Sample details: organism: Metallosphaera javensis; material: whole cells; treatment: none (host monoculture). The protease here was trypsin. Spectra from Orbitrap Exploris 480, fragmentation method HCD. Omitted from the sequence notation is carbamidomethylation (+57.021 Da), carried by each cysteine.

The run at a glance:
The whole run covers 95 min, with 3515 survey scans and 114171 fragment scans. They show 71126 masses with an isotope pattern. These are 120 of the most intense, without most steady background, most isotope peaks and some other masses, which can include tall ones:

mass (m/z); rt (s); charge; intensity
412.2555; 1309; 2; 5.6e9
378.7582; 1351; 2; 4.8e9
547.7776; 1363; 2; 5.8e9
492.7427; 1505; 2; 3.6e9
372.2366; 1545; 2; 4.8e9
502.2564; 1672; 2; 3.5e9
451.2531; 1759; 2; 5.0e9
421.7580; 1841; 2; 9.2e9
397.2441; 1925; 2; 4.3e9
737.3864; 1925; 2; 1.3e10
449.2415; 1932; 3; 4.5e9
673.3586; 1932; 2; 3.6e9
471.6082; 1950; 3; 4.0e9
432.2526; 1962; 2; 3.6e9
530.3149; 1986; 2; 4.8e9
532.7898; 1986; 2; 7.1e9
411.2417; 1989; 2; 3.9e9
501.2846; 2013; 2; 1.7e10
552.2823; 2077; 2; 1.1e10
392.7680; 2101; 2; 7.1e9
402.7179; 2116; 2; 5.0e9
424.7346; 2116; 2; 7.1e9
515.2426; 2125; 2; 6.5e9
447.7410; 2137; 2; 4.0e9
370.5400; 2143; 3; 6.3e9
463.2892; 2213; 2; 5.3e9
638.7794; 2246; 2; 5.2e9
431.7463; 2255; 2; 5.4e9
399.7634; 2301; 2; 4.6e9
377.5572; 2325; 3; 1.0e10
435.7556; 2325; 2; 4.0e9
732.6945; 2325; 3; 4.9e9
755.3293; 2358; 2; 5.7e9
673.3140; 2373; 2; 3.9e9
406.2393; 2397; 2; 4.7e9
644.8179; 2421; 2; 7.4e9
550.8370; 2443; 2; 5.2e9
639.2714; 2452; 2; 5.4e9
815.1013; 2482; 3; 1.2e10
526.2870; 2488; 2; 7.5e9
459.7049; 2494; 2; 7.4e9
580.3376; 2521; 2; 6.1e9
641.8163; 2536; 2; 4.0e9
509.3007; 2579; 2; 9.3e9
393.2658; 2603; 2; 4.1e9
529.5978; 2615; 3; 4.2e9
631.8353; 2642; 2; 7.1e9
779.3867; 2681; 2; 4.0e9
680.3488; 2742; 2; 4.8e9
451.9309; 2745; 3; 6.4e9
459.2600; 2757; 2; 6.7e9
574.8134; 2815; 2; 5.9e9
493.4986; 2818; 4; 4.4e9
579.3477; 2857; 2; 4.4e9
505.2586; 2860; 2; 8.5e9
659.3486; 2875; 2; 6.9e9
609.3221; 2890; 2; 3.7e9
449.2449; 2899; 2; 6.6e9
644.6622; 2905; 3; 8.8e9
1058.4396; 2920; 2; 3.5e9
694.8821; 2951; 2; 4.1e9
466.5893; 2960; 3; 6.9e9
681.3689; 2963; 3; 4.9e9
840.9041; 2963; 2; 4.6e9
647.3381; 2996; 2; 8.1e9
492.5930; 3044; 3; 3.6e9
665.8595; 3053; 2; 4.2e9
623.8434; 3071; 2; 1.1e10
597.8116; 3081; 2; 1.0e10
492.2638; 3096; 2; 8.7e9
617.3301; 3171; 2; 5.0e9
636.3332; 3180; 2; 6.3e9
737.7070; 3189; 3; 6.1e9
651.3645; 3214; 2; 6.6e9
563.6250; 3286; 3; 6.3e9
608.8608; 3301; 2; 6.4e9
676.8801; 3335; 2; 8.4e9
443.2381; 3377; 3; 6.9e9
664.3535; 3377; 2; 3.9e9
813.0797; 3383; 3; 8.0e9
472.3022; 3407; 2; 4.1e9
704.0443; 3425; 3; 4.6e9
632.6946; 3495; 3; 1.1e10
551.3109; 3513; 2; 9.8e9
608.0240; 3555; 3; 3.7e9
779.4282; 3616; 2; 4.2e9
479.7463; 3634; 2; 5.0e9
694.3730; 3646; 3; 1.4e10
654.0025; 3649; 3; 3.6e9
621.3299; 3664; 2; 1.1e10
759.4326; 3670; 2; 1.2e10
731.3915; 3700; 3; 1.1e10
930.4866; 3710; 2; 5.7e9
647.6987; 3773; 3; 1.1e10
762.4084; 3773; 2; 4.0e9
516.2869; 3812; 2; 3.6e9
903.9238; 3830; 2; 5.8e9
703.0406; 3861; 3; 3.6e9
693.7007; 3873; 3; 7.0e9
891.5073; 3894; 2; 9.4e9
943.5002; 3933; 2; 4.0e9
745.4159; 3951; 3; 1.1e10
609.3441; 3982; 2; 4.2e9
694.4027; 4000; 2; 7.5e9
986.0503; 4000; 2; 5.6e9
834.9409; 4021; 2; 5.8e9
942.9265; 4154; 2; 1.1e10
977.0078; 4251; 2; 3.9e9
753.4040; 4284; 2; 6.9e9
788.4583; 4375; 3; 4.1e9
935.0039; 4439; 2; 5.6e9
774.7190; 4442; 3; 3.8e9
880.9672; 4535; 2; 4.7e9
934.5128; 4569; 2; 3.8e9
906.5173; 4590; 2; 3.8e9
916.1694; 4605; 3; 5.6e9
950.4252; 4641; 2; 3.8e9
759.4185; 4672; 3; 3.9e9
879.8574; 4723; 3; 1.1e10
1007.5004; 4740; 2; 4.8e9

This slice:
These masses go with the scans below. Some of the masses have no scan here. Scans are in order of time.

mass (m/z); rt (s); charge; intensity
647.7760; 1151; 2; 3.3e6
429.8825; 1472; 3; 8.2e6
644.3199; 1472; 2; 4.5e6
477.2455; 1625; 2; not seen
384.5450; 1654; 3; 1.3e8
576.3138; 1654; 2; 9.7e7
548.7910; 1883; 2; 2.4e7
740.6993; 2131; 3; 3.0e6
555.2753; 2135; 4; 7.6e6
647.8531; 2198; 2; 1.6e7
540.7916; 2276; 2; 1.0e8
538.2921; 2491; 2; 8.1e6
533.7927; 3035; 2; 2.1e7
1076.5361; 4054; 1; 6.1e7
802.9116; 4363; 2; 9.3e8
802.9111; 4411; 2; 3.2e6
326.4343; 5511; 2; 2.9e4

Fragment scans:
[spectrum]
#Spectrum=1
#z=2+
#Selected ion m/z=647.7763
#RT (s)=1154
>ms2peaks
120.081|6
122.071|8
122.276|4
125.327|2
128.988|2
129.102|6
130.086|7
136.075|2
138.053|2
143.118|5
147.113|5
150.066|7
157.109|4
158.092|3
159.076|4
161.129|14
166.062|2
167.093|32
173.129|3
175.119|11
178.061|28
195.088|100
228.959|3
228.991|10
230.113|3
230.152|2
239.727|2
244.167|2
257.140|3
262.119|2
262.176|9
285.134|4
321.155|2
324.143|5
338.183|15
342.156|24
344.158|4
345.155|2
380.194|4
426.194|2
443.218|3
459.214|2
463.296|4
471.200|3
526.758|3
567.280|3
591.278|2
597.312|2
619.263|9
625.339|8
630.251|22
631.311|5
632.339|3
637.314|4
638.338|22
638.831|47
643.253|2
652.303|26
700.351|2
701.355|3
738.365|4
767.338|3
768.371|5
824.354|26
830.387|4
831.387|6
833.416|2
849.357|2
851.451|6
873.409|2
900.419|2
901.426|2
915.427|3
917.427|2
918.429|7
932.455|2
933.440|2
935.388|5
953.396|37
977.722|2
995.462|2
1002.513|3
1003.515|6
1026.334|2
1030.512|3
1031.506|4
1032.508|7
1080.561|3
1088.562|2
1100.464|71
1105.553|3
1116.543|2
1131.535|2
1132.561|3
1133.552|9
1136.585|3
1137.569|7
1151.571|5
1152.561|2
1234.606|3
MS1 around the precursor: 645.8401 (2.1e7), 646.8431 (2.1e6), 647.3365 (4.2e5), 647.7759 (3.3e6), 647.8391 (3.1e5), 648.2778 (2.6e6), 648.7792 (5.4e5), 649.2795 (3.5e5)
Call: GHFEGDGQEYR, 99%
Identified fragments:
Imm-F	120.081
Imm-Y	136.075
y1-H2O	157.109
y1-NH3	158.092
a2	167.093
y1	175.119
b2	195.088
HF-CO internal	257.140
HF internal	285.134
y2-NH3	321.155
b3-H2O	324.143
y2	338.183
b3	342.156
b4	471.200
y10^2	619.263
b6	643.253
y5	652.303
y6	767.338
y7	824.354
y8-H2O	935.388
y8	953.396
y9	1100.464

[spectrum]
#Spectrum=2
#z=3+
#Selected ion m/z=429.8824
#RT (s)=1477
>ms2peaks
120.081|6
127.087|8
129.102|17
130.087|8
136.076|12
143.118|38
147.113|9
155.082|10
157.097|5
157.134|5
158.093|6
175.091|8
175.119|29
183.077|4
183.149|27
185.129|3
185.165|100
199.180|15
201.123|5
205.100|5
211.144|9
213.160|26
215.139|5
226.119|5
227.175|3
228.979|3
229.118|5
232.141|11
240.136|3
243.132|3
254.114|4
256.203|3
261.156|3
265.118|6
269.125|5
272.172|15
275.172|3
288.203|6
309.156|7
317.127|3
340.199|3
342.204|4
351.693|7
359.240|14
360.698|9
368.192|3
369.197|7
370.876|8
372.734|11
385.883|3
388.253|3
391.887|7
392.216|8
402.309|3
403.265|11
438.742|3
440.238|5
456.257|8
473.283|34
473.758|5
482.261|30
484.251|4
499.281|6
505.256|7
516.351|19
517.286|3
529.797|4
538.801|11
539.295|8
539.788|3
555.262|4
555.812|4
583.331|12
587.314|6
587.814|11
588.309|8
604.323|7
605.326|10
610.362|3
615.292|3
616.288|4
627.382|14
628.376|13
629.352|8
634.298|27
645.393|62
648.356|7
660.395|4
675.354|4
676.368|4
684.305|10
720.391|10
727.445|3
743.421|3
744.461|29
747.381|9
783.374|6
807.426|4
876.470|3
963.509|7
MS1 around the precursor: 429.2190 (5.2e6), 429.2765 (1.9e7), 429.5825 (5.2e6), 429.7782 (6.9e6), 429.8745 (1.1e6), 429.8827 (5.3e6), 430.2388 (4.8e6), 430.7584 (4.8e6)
Call: VIEYVEDQHR, 85%; or something unlisted, 15%
Identified fragments:
Imm-Y	136.076
y1-NH3	158.093
y1	175.119
a2	185.165
b2	213.160
b3	342.204
y3	440.238
y4	555.262
y5	684.305
y6	783.374

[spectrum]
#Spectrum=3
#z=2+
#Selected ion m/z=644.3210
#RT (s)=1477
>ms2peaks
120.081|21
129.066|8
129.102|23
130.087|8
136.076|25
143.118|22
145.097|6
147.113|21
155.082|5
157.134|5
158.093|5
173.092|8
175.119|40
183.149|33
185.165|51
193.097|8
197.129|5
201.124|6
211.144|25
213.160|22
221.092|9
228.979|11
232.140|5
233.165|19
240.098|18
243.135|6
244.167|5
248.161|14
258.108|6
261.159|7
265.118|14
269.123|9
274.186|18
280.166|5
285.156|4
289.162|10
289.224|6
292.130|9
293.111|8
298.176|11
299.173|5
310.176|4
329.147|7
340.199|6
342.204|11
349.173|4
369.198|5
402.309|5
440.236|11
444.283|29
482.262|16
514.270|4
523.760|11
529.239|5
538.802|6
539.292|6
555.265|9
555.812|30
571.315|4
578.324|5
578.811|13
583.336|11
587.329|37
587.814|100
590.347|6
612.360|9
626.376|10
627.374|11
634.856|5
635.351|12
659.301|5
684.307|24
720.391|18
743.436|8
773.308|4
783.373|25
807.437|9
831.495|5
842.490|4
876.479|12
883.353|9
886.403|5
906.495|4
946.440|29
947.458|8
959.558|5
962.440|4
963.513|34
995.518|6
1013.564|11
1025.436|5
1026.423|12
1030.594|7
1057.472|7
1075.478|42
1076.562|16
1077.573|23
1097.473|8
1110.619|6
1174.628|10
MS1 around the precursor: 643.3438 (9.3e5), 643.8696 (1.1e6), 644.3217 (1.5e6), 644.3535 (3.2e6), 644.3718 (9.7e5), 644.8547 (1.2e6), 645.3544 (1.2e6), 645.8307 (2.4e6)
The same neutral mass as scan 2, in a different charge state and at about the same time. Shared peaks include that scan's b2, b3, y1, y3, y4, y5 and y6.
Call: VIEYVEDQHR, 99%
Identified fragments:
Imm-Y	136.076
y1-NH3	158.093
y1	175.119
a2	185.165
b2	213.160
b3	342.204
y3	440.236
y8-H2O^2	529.239
y4	555.265
y5	684.307
y6	783.373
y7	946.440
y8-H2O	1057.472
y8	1075.478

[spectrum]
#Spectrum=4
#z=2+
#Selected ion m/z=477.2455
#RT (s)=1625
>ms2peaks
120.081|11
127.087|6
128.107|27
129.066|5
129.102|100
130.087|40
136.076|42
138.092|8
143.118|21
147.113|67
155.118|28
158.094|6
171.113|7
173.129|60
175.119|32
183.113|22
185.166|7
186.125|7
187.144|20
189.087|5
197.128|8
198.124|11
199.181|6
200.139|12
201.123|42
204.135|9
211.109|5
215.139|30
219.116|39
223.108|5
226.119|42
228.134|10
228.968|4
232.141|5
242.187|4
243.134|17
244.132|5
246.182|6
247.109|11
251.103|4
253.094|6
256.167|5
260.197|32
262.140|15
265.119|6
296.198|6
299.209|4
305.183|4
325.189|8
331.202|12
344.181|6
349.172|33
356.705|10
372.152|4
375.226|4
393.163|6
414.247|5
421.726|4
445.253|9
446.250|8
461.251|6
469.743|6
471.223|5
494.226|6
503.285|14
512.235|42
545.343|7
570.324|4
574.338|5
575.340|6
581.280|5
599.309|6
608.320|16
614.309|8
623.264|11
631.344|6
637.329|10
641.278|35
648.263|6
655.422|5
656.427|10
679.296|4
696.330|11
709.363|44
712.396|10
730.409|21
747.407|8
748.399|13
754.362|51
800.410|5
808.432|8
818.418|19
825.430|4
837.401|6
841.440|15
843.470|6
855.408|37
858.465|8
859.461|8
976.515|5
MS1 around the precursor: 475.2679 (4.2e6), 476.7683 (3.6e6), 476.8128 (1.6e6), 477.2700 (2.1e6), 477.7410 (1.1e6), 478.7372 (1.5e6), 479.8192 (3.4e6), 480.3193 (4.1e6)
Call: no confident match

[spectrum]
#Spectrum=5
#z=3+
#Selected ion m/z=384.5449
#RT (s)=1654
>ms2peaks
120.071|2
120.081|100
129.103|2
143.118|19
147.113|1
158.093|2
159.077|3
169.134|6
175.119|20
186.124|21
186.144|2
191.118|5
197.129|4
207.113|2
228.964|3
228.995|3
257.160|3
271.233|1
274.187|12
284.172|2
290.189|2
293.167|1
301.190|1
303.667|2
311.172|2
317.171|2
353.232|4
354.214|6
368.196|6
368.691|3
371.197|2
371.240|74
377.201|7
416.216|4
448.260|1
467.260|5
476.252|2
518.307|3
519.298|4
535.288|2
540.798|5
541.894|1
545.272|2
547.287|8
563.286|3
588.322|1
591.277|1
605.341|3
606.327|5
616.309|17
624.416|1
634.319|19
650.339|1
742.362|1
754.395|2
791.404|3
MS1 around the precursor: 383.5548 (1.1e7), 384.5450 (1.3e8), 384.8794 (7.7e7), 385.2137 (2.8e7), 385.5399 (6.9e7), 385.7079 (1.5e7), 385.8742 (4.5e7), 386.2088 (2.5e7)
Call: AFK(+14.02)GESFPVR, 85%; or something unlisted, 15%
Identified fragments:
Imm-F	120.081
y1-NH3	158.093
PV-CO internal	169.134
y1	175.119
y3^2	186.124
a2	191.118
PV internal	197.129
y2-NH3	257.160
y2	274.187
FK(+14.02) internal	290.189
y3-H2O	353.232
y3-NH3	354.214
y3	371.240
K(+14.02)GES internal	416.216
y8^2	467.260
FK(+14.02)GE internal	476.252
y4	518.307
y9^2	540.798
b5	547.287
y5	605.341
a6	606.327
b6-H2O	616.309
b6	634.319
y7	791.404

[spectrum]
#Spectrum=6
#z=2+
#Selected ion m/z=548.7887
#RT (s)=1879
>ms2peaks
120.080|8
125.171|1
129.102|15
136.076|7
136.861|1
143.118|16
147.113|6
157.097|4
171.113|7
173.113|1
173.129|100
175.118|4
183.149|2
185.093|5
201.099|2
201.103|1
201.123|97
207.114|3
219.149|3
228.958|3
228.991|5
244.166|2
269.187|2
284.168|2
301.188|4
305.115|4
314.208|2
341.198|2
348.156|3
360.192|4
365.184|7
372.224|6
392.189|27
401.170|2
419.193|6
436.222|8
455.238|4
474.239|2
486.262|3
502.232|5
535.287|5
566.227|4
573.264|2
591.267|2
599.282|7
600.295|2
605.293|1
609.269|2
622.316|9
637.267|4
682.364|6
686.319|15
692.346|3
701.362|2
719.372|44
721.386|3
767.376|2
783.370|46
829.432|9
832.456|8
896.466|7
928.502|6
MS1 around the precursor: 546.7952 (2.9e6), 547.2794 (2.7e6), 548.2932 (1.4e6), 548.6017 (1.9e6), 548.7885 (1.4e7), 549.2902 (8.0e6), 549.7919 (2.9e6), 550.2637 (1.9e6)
Call: TVIPSYAM(+15.99)AK, 99%
Identified fragments:
y1-H2O	129.102
Imm-Y	136.076
y1	147.113
PS-CO internal	157.097
a2	173.129
PS internal	185.093
b2	201.123
y3-CH4SO	301.188
b3	314.208
y3-NH3	348.156
y7-CH4SO^2	360.192
y3	365.184
y4-CH4SO	372.224
y7^2	392.189
y4-NH3	419.193
y4	436.222
y5-CH4SO	535.287
PSYAM(+15.99) internal	566.227
y5	599.282
y6-CH4SO	622.316
PSYAM(+15.99)A internal	637.267
y6	686.319
y7-CH4SO	719.372
y7	783.370
y8-CH4SO	832.456

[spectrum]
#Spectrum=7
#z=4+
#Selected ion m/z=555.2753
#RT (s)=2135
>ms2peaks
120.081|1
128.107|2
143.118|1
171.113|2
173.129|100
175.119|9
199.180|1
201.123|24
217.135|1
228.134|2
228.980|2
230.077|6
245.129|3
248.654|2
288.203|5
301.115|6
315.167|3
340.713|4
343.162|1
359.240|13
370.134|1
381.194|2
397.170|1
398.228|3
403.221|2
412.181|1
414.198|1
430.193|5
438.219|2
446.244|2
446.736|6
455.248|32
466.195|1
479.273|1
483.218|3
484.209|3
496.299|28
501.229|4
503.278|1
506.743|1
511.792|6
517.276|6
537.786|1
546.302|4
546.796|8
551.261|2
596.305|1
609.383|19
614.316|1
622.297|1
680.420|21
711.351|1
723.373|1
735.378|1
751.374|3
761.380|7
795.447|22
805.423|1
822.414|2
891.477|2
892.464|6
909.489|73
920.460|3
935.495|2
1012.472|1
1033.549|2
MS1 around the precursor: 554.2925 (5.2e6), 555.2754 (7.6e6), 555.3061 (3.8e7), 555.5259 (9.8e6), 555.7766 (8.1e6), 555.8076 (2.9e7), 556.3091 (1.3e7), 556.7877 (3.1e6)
Call: VAIMANSPQDSPFVPSAHHGR, 60%; or something unlisted, 40%
Identified fragments:
Imm-F	120.081
a2	143.118
b2	171.113
y1	175.119
y7^2	381.194
y11^2	596.305
y7	761.380
Likely also present: SINDALHALR (2+), giving b2 201.123, y2 288.203, b3 315.167, y3 359.240, b4 430.193, y4 496.299, b5 501.229, y5 609.383, b6 614.316, y6 680.420, b7 751.374, y7 795.447, b8 822.414, y8 909.489, b9 935.495

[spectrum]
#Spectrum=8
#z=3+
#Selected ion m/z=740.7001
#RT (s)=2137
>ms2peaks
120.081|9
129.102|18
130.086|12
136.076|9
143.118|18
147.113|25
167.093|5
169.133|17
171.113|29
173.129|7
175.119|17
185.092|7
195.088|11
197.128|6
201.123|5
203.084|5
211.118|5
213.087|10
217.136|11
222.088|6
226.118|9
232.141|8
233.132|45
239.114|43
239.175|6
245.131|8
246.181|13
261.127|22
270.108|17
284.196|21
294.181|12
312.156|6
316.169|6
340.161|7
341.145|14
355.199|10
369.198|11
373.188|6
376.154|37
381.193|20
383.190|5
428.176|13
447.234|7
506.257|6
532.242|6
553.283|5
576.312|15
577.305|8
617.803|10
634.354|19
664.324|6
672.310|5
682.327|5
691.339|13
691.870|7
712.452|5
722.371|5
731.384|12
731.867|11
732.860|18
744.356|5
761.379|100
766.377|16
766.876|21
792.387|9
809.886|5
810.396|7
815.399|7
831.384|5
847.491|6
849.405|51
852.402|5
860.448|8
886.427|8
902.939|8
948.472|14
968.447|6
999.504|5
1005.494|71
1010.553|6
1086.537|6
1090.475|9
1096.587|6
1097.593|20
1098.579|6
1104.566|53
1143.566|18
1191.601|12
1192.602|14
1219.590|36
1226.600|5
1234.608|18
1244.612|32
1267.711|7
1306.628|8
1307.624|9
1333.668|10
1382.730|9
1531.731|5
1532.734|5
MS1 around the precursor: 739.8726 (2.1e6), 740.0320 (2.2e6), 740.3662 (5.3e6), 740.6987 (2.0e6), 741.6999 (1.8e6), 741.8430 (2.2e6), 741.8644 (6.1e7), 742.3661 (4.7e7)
Call: VAIMANSPQDSPFVPSAHHGR with an M+2 precursor, 95%
Identified fragments:
Imm-F	120.081
a2	143.118
b2	171.113
y1	175.119
y2	232.141
b3	284.196
AIM internal	316.169
PQD internal	341.145
VPSA internal	355.199
y3	369.198
y7^2	381.193
SPQD internal	428.176
y4	506.257
y6	664.324
y7-NH3	744.356
y7	761.379
y14^2	766.377
y14^2 13C	766.876
y15^2	809.886
y8	860.448
y10	1104.566
y11	1191.601
y11 13C	1192.602
y12	1306.628
y12 13C	1307.624
y14	1531.731
y14 13C	1532.734

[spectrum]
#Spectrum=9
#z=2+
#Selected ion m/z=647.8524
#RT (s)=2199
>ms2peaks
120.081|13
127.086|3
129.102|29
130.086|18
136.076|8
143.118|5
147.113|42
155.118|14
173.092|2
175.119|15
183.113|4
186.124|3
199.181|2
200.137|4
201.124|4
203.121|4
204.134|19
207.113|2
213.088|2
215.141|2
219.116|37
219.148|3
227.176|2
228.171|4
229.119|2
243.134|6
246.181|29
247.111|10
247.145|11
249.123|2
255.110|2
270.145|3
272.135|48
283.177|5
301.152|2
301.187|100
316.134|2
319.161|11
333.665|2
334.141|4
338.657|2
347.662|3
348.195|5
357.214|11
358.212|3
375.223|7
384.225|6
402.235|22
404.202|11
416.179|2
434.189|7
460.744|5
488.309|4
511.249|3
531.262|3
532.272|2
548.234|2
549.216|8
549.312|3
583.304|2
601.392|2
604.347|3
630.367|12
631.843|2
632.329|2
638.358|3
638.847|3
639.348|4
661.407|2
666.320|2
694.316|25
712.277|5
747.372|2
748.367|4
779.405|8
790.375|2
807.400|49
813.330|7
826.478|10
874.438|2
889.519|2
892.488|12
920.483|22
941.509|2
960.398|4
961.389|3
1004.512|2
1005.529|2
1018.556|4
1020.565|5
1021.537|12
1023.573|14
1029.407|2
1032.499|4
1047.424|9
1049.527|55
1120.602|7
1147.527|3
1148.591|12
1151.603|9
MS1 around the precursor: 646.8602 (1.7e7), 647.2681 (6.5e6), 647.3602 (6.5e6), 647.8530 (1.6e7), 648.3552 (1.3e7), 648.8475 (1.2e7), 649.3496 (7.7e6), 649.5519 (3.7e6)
Call: RN(+0.98)GTTYLIEVK, 99%
Identified fragments:
y1-H2O	129.102
y1-NH3	130.086
Imm-Y	136.076
y1	147.113
LI-CO internal	199.181
EV-CO internal	201.124
IE-CO internal	215.141
LI internal	227.176
y2-H2O	228.171
EV internal	229.119
IE internal	243.134
y2	246.181
b2-NH3	255.110
b2	272.135
b6-H2O^2	338.657
b6^2	347.662
y3-H2O	357.214
y3	375.223
b7^2	404.202
b8^2	460.744
y4	488.309
y5	601.392
p-H2O^2	638.847
p-H2O^2 13C	639.348
a6	666.320
b6	694.316
a7	779.405
b7-NH3	790.375
b7	807.400
a8	892.488
b8	920.483
a9	1021.537
y9	1023.573
b9-NH3	1032.499
b9	1049.527
a10	1120.602
b10	1148.591

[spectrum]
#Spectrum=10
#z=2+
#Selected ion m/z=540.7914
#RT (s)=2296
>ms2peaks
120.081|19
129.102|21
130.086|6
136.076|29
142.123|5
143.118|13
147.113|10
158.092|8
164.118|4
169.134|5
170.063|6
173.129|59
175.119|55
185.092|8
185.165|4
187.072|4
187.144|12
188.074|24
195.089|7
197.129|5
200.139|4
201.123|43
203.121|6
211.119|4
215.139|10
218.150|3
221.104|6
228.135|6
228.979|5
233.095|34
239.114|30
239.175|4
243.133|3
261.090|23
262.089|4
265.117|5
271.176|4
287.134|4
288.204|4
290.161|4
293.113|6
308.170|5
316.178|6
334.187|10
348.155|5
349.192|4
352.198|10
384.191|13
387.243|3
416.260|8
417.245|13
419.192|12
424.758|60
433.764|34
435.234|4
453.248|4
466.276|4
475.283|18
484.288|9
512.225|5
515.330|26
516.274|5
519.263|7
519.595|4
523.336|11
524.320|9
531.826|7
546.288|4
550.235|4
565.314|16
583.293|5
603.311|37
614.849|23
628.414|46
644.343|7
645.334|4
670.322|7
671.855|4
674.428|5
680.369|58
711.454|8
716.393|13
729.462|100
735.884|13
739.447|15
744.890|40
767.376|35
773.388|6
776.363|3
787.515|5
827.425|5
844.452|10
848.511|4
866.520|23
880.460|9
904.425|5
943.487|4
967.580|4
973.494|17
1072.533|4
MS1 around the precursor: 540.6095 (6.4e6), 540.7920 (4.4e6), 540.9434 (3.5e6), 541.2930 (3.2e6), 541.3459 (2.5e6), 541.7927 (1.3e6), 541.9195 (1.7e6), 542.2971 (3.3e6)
Compared with scan 6, the neutral mass is about 15.99 Da lighter. Recurring here: that scan's b2 and y1. Moved by the same mass, divided by the ion's charge: scan 6's y3 to 349.192, y5 to 583.293, y6 to 670.322, y7 to 767.376, y7^2 to 384.191.
Call: TVIPSYAMAK, 99%
Identified fragments:
y1-H2O	129.102
y1-NH3	130.086
Imm-Y	136.076
y1	147.113
a2	173.129
y2-H2O	200.139
b2	201.123
y2	218.150
y3	349.192
y7^2	384.191
y5	583.293
y6	670.322
y7	767.376
y8	880.460

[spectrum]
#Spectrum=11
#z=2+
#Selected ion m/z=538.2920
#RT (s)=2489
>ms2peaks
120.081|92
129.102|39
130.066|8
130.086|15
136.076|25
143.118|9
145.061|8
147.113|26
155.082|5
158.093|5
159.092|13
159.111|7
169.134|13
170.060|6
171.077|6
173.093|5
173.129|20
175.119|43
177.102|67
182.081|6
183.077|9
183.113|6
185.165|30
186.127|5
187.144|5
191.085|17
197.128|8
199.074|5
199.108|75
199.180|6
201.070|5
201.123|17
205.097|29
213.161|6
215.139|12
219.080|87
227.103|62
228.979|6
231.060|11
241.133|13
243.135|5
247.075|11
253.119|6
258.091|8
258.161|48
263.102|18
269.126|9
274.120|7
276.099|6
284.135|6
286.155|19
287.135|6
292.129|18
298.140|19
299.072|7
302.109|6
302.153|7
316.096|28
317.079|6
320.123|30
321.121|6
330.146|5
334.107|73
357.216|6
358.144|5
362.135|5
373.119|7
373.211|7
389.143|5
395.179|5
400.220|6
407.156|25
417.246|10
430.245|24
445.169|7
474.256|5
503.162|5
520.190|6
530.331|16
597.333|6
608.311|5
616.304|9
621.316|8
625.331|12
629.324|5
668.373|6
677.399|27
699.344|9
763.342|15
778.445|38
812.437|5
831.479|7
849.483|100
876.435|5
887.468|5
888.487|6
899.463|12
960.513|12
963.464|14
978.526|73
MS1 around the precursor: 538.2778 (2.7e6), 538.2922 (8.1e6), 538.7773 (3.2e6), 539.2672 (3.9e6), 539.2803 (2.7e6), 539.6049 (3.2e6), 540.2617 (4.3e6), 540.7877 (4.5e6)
Call: PEATFIIER, 99%
Identified fragments:
Imm-F	120.081
y1-NH3	158.093
y1	175.119
a2	199.108
b2	227.103
y2-NH3	287.135
b3	298.140
y3-NH3	400.220
y3	417.246
y4	530.331
y5	677.399
y6	778.445
y7-H2O	831.479
y7	849.483
y8-H2O	960.513
y8	978.526

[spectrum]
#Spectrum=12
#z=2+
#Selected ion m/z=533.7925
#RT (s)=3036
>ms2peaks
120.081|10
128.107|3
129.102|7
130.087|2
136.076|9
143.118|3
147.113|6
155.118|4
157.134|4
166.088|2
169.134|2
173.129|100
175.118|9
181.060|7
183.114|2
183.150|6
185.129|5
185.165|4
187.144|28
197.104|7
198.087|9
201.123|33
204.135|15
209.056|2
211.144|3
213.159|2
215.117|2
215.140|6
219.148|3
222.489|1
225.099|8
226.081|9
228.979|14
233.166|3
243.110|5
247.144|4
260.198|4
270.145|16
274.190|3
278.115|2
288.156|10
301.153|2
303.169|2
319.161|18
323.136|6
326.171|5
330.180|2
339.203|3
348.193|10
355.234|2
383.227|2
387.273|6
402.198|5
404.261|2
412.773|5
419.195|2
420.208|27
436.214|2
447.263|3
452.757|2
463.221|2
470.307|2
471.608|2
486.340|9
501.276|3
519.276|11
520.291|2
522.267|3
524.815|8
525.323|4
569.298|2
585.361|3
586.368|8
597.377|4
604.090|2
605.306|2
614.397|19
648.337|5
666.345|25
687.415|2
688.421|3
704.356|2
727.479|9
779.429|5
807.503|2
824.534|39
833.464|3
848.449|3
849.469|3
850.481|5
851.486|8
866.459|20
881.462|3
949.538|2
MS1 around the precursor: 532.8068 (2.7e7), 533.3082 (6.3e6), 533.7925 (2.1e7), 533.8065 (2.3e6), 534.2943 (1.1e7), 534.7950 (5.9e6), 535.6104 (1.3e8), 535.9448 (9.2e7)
Call: SLSIFVTDGK, 99%
Identified fragments:
Imm-F	120.081
y1-H2O	129.102
y1-NH3	130.087
y1	147.113
a2	173.129
b2-H2O	183.114
b2	201.123
y2	204.135
FV-CO internal	219.148
FV internal	247.144
b3-H2O	270.145
b3	288.156
y3-H2O	301.153
y3	319.161
SIF-H2O internal	330.180
SIF internal	348.193
b4-H2O	383.227
y4-H2O	402.198
y4	420.208
SIFV internal	447.263
FVTD internal	463.221
y5	519.276
y6-H2O	648.337
y6	666.345
y7	779.429
y8-H2O	848.449
y8	866.459

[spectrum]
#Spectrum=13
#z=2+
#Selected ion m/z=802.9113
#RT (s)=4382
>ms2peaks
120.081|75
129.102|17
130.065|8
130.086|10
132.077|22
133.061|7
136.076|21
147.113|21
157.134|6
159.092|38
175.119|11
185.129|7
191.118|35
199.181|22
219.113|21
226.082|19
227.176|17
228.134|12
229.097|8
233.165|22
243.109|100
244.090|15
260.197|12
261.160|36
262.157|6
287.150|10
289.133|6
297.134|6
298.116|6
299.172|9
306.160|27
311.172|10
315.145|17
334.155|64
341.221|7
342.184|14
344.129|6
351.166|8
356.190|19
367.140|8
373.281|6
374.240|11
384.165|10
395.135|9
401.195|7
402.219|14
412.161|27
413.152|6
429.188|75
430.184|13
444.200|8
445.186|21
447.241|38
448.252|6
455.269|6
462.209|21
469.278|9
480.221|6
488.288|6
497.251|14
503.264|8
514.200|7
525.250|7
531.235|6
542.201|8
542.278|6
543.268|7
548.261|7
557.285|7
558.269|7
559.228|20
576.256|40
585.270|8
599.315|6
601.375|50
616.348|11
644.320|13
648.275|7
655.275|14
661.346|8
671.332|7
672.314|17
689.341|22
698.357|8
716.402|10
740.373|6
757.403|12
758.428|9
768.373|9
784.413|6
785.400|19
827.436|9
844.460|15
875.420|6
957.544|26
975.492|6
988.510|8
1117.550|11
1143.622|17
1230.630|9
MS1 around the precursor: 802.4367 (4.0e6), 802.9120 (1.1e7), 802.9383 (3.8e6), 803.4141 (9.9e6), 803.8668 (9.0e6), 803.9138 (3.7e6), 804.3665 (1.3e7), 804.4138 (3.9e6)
Call: AFDQWLQDPMIIK, 99%
Identified fragments:
Imm-F	120.081
y1-H2O	129.102
y1-NH3	130.086
y1	147.113
Imm-W	159.092
a2	191.118
b2	219.113
y2	260.197
PMI internal	342.184
DPM internal	344.129
y3	373.281
PMII internal	455.269
y5	601.375
b5	648.275
y6	716.402
y7-NH3	827.436
y7	844.460
y8	957.544
y9	1143.622
Likely also present: LFILELQNLEESR (2+), giving y1 175.119, b2 261.160, y7 875.420, y8 988.510, y9 1117.550, y10 1230.630

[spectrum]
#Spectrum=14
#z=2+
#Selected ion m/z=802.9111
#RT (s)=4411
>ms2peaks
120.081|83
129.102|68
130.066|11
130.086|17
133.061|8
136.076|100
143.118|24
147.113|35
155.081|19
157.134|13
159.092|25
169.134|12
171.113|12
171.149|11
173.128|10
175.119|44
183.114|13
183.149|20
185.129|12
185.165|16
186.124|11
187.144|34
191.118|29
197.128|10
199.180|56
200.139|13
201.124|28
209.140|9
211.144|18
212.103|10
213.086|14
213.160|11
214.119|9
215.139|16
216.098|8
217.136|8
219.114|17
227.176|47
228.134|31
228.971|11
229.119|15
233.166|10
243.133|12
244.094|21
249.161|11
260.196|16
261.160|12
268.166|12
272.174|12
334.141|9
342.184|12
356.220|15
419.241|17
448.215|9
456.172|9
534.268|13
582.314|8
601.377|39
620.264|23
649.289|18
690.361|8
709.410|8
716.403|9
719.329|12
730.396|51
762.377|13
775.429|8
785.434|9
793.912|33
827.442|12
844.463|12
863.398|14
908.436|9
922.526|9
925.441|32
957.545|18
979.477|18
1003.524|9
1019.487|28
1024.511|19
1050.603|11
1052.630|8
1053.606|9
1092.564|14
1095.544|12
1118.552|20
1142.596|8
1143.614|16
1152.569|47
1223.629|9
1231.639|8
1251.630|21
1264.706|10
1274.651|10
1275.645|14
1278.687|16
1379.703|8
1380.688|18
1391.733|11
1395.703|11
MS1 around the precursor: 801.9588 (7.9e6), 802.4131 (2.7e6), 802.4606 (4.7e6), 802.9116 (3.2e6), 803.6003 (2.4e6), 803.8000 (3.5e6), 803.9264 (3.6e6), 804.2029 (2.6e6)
Same precursor as scan 13 and at about the same time. Shared peaks include that scan's b2, y1, y2, y5, y6, y7, y8 and y9.
Call: AFDQWLQDPMIIK, 99%
Identified fragments:
Imm-F	120.081
y1-H2O	129.102
y1-NH3	130.086
y1	147.113
Imm-W	159.092
a2	191.118
b2	219.114
y2	260.196
b3	334.141
y5	601.377
y6	716.403
p-H2O^2	793.912
y7-NH3	827.442
y7	844.463
y8	957.545
y9	1143.614

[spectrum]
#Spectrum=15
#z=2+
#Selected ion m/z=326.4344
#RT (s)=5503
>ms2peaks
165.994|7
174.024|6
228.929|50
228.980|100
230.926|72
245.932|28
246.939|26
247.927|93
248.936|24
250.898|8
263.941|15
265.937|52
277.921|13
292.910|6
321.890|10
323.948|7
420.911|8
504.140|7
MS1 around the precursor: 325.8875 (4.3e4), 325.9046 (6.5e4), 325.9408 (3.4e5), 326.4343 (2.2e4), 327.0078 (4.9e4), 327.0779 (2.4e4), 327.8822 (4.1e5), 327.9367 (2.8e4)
Call: no confident match

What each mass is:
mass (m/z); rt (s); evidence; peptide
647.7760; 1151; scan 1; GHFEGDGQEYR
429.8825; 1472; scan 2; VIEYVEDQHR
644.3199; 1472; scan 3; VIEYVEDQHR
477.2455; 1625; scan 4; unknown
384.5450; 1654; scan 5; AFK(+14.02)GESFPVR
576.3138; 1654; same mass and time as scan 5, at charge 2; AFK(+14.02)GESFPVR
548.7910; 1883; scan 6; TVIPSYAM(+15.99)AK
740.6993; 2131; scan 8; VAIMANSPQDSPFVPSAHHGR with an M+2 precursor
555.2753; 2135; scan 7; VAIMANSPQDSPFVPSAHHGR (uncertain)
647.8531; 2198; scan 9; RN(+0.98)GTTYLIEVK
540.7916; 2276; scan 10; TVIPSYAMAK
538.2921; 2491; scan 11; PEATFIIER
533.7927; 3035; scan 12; SLSIFVTDGK
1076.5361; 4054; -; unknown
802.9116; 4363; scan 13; AFDQWLQDPMIIK
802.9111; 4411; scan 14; AFDQWLQDPMIIK
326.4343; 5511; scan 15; unknown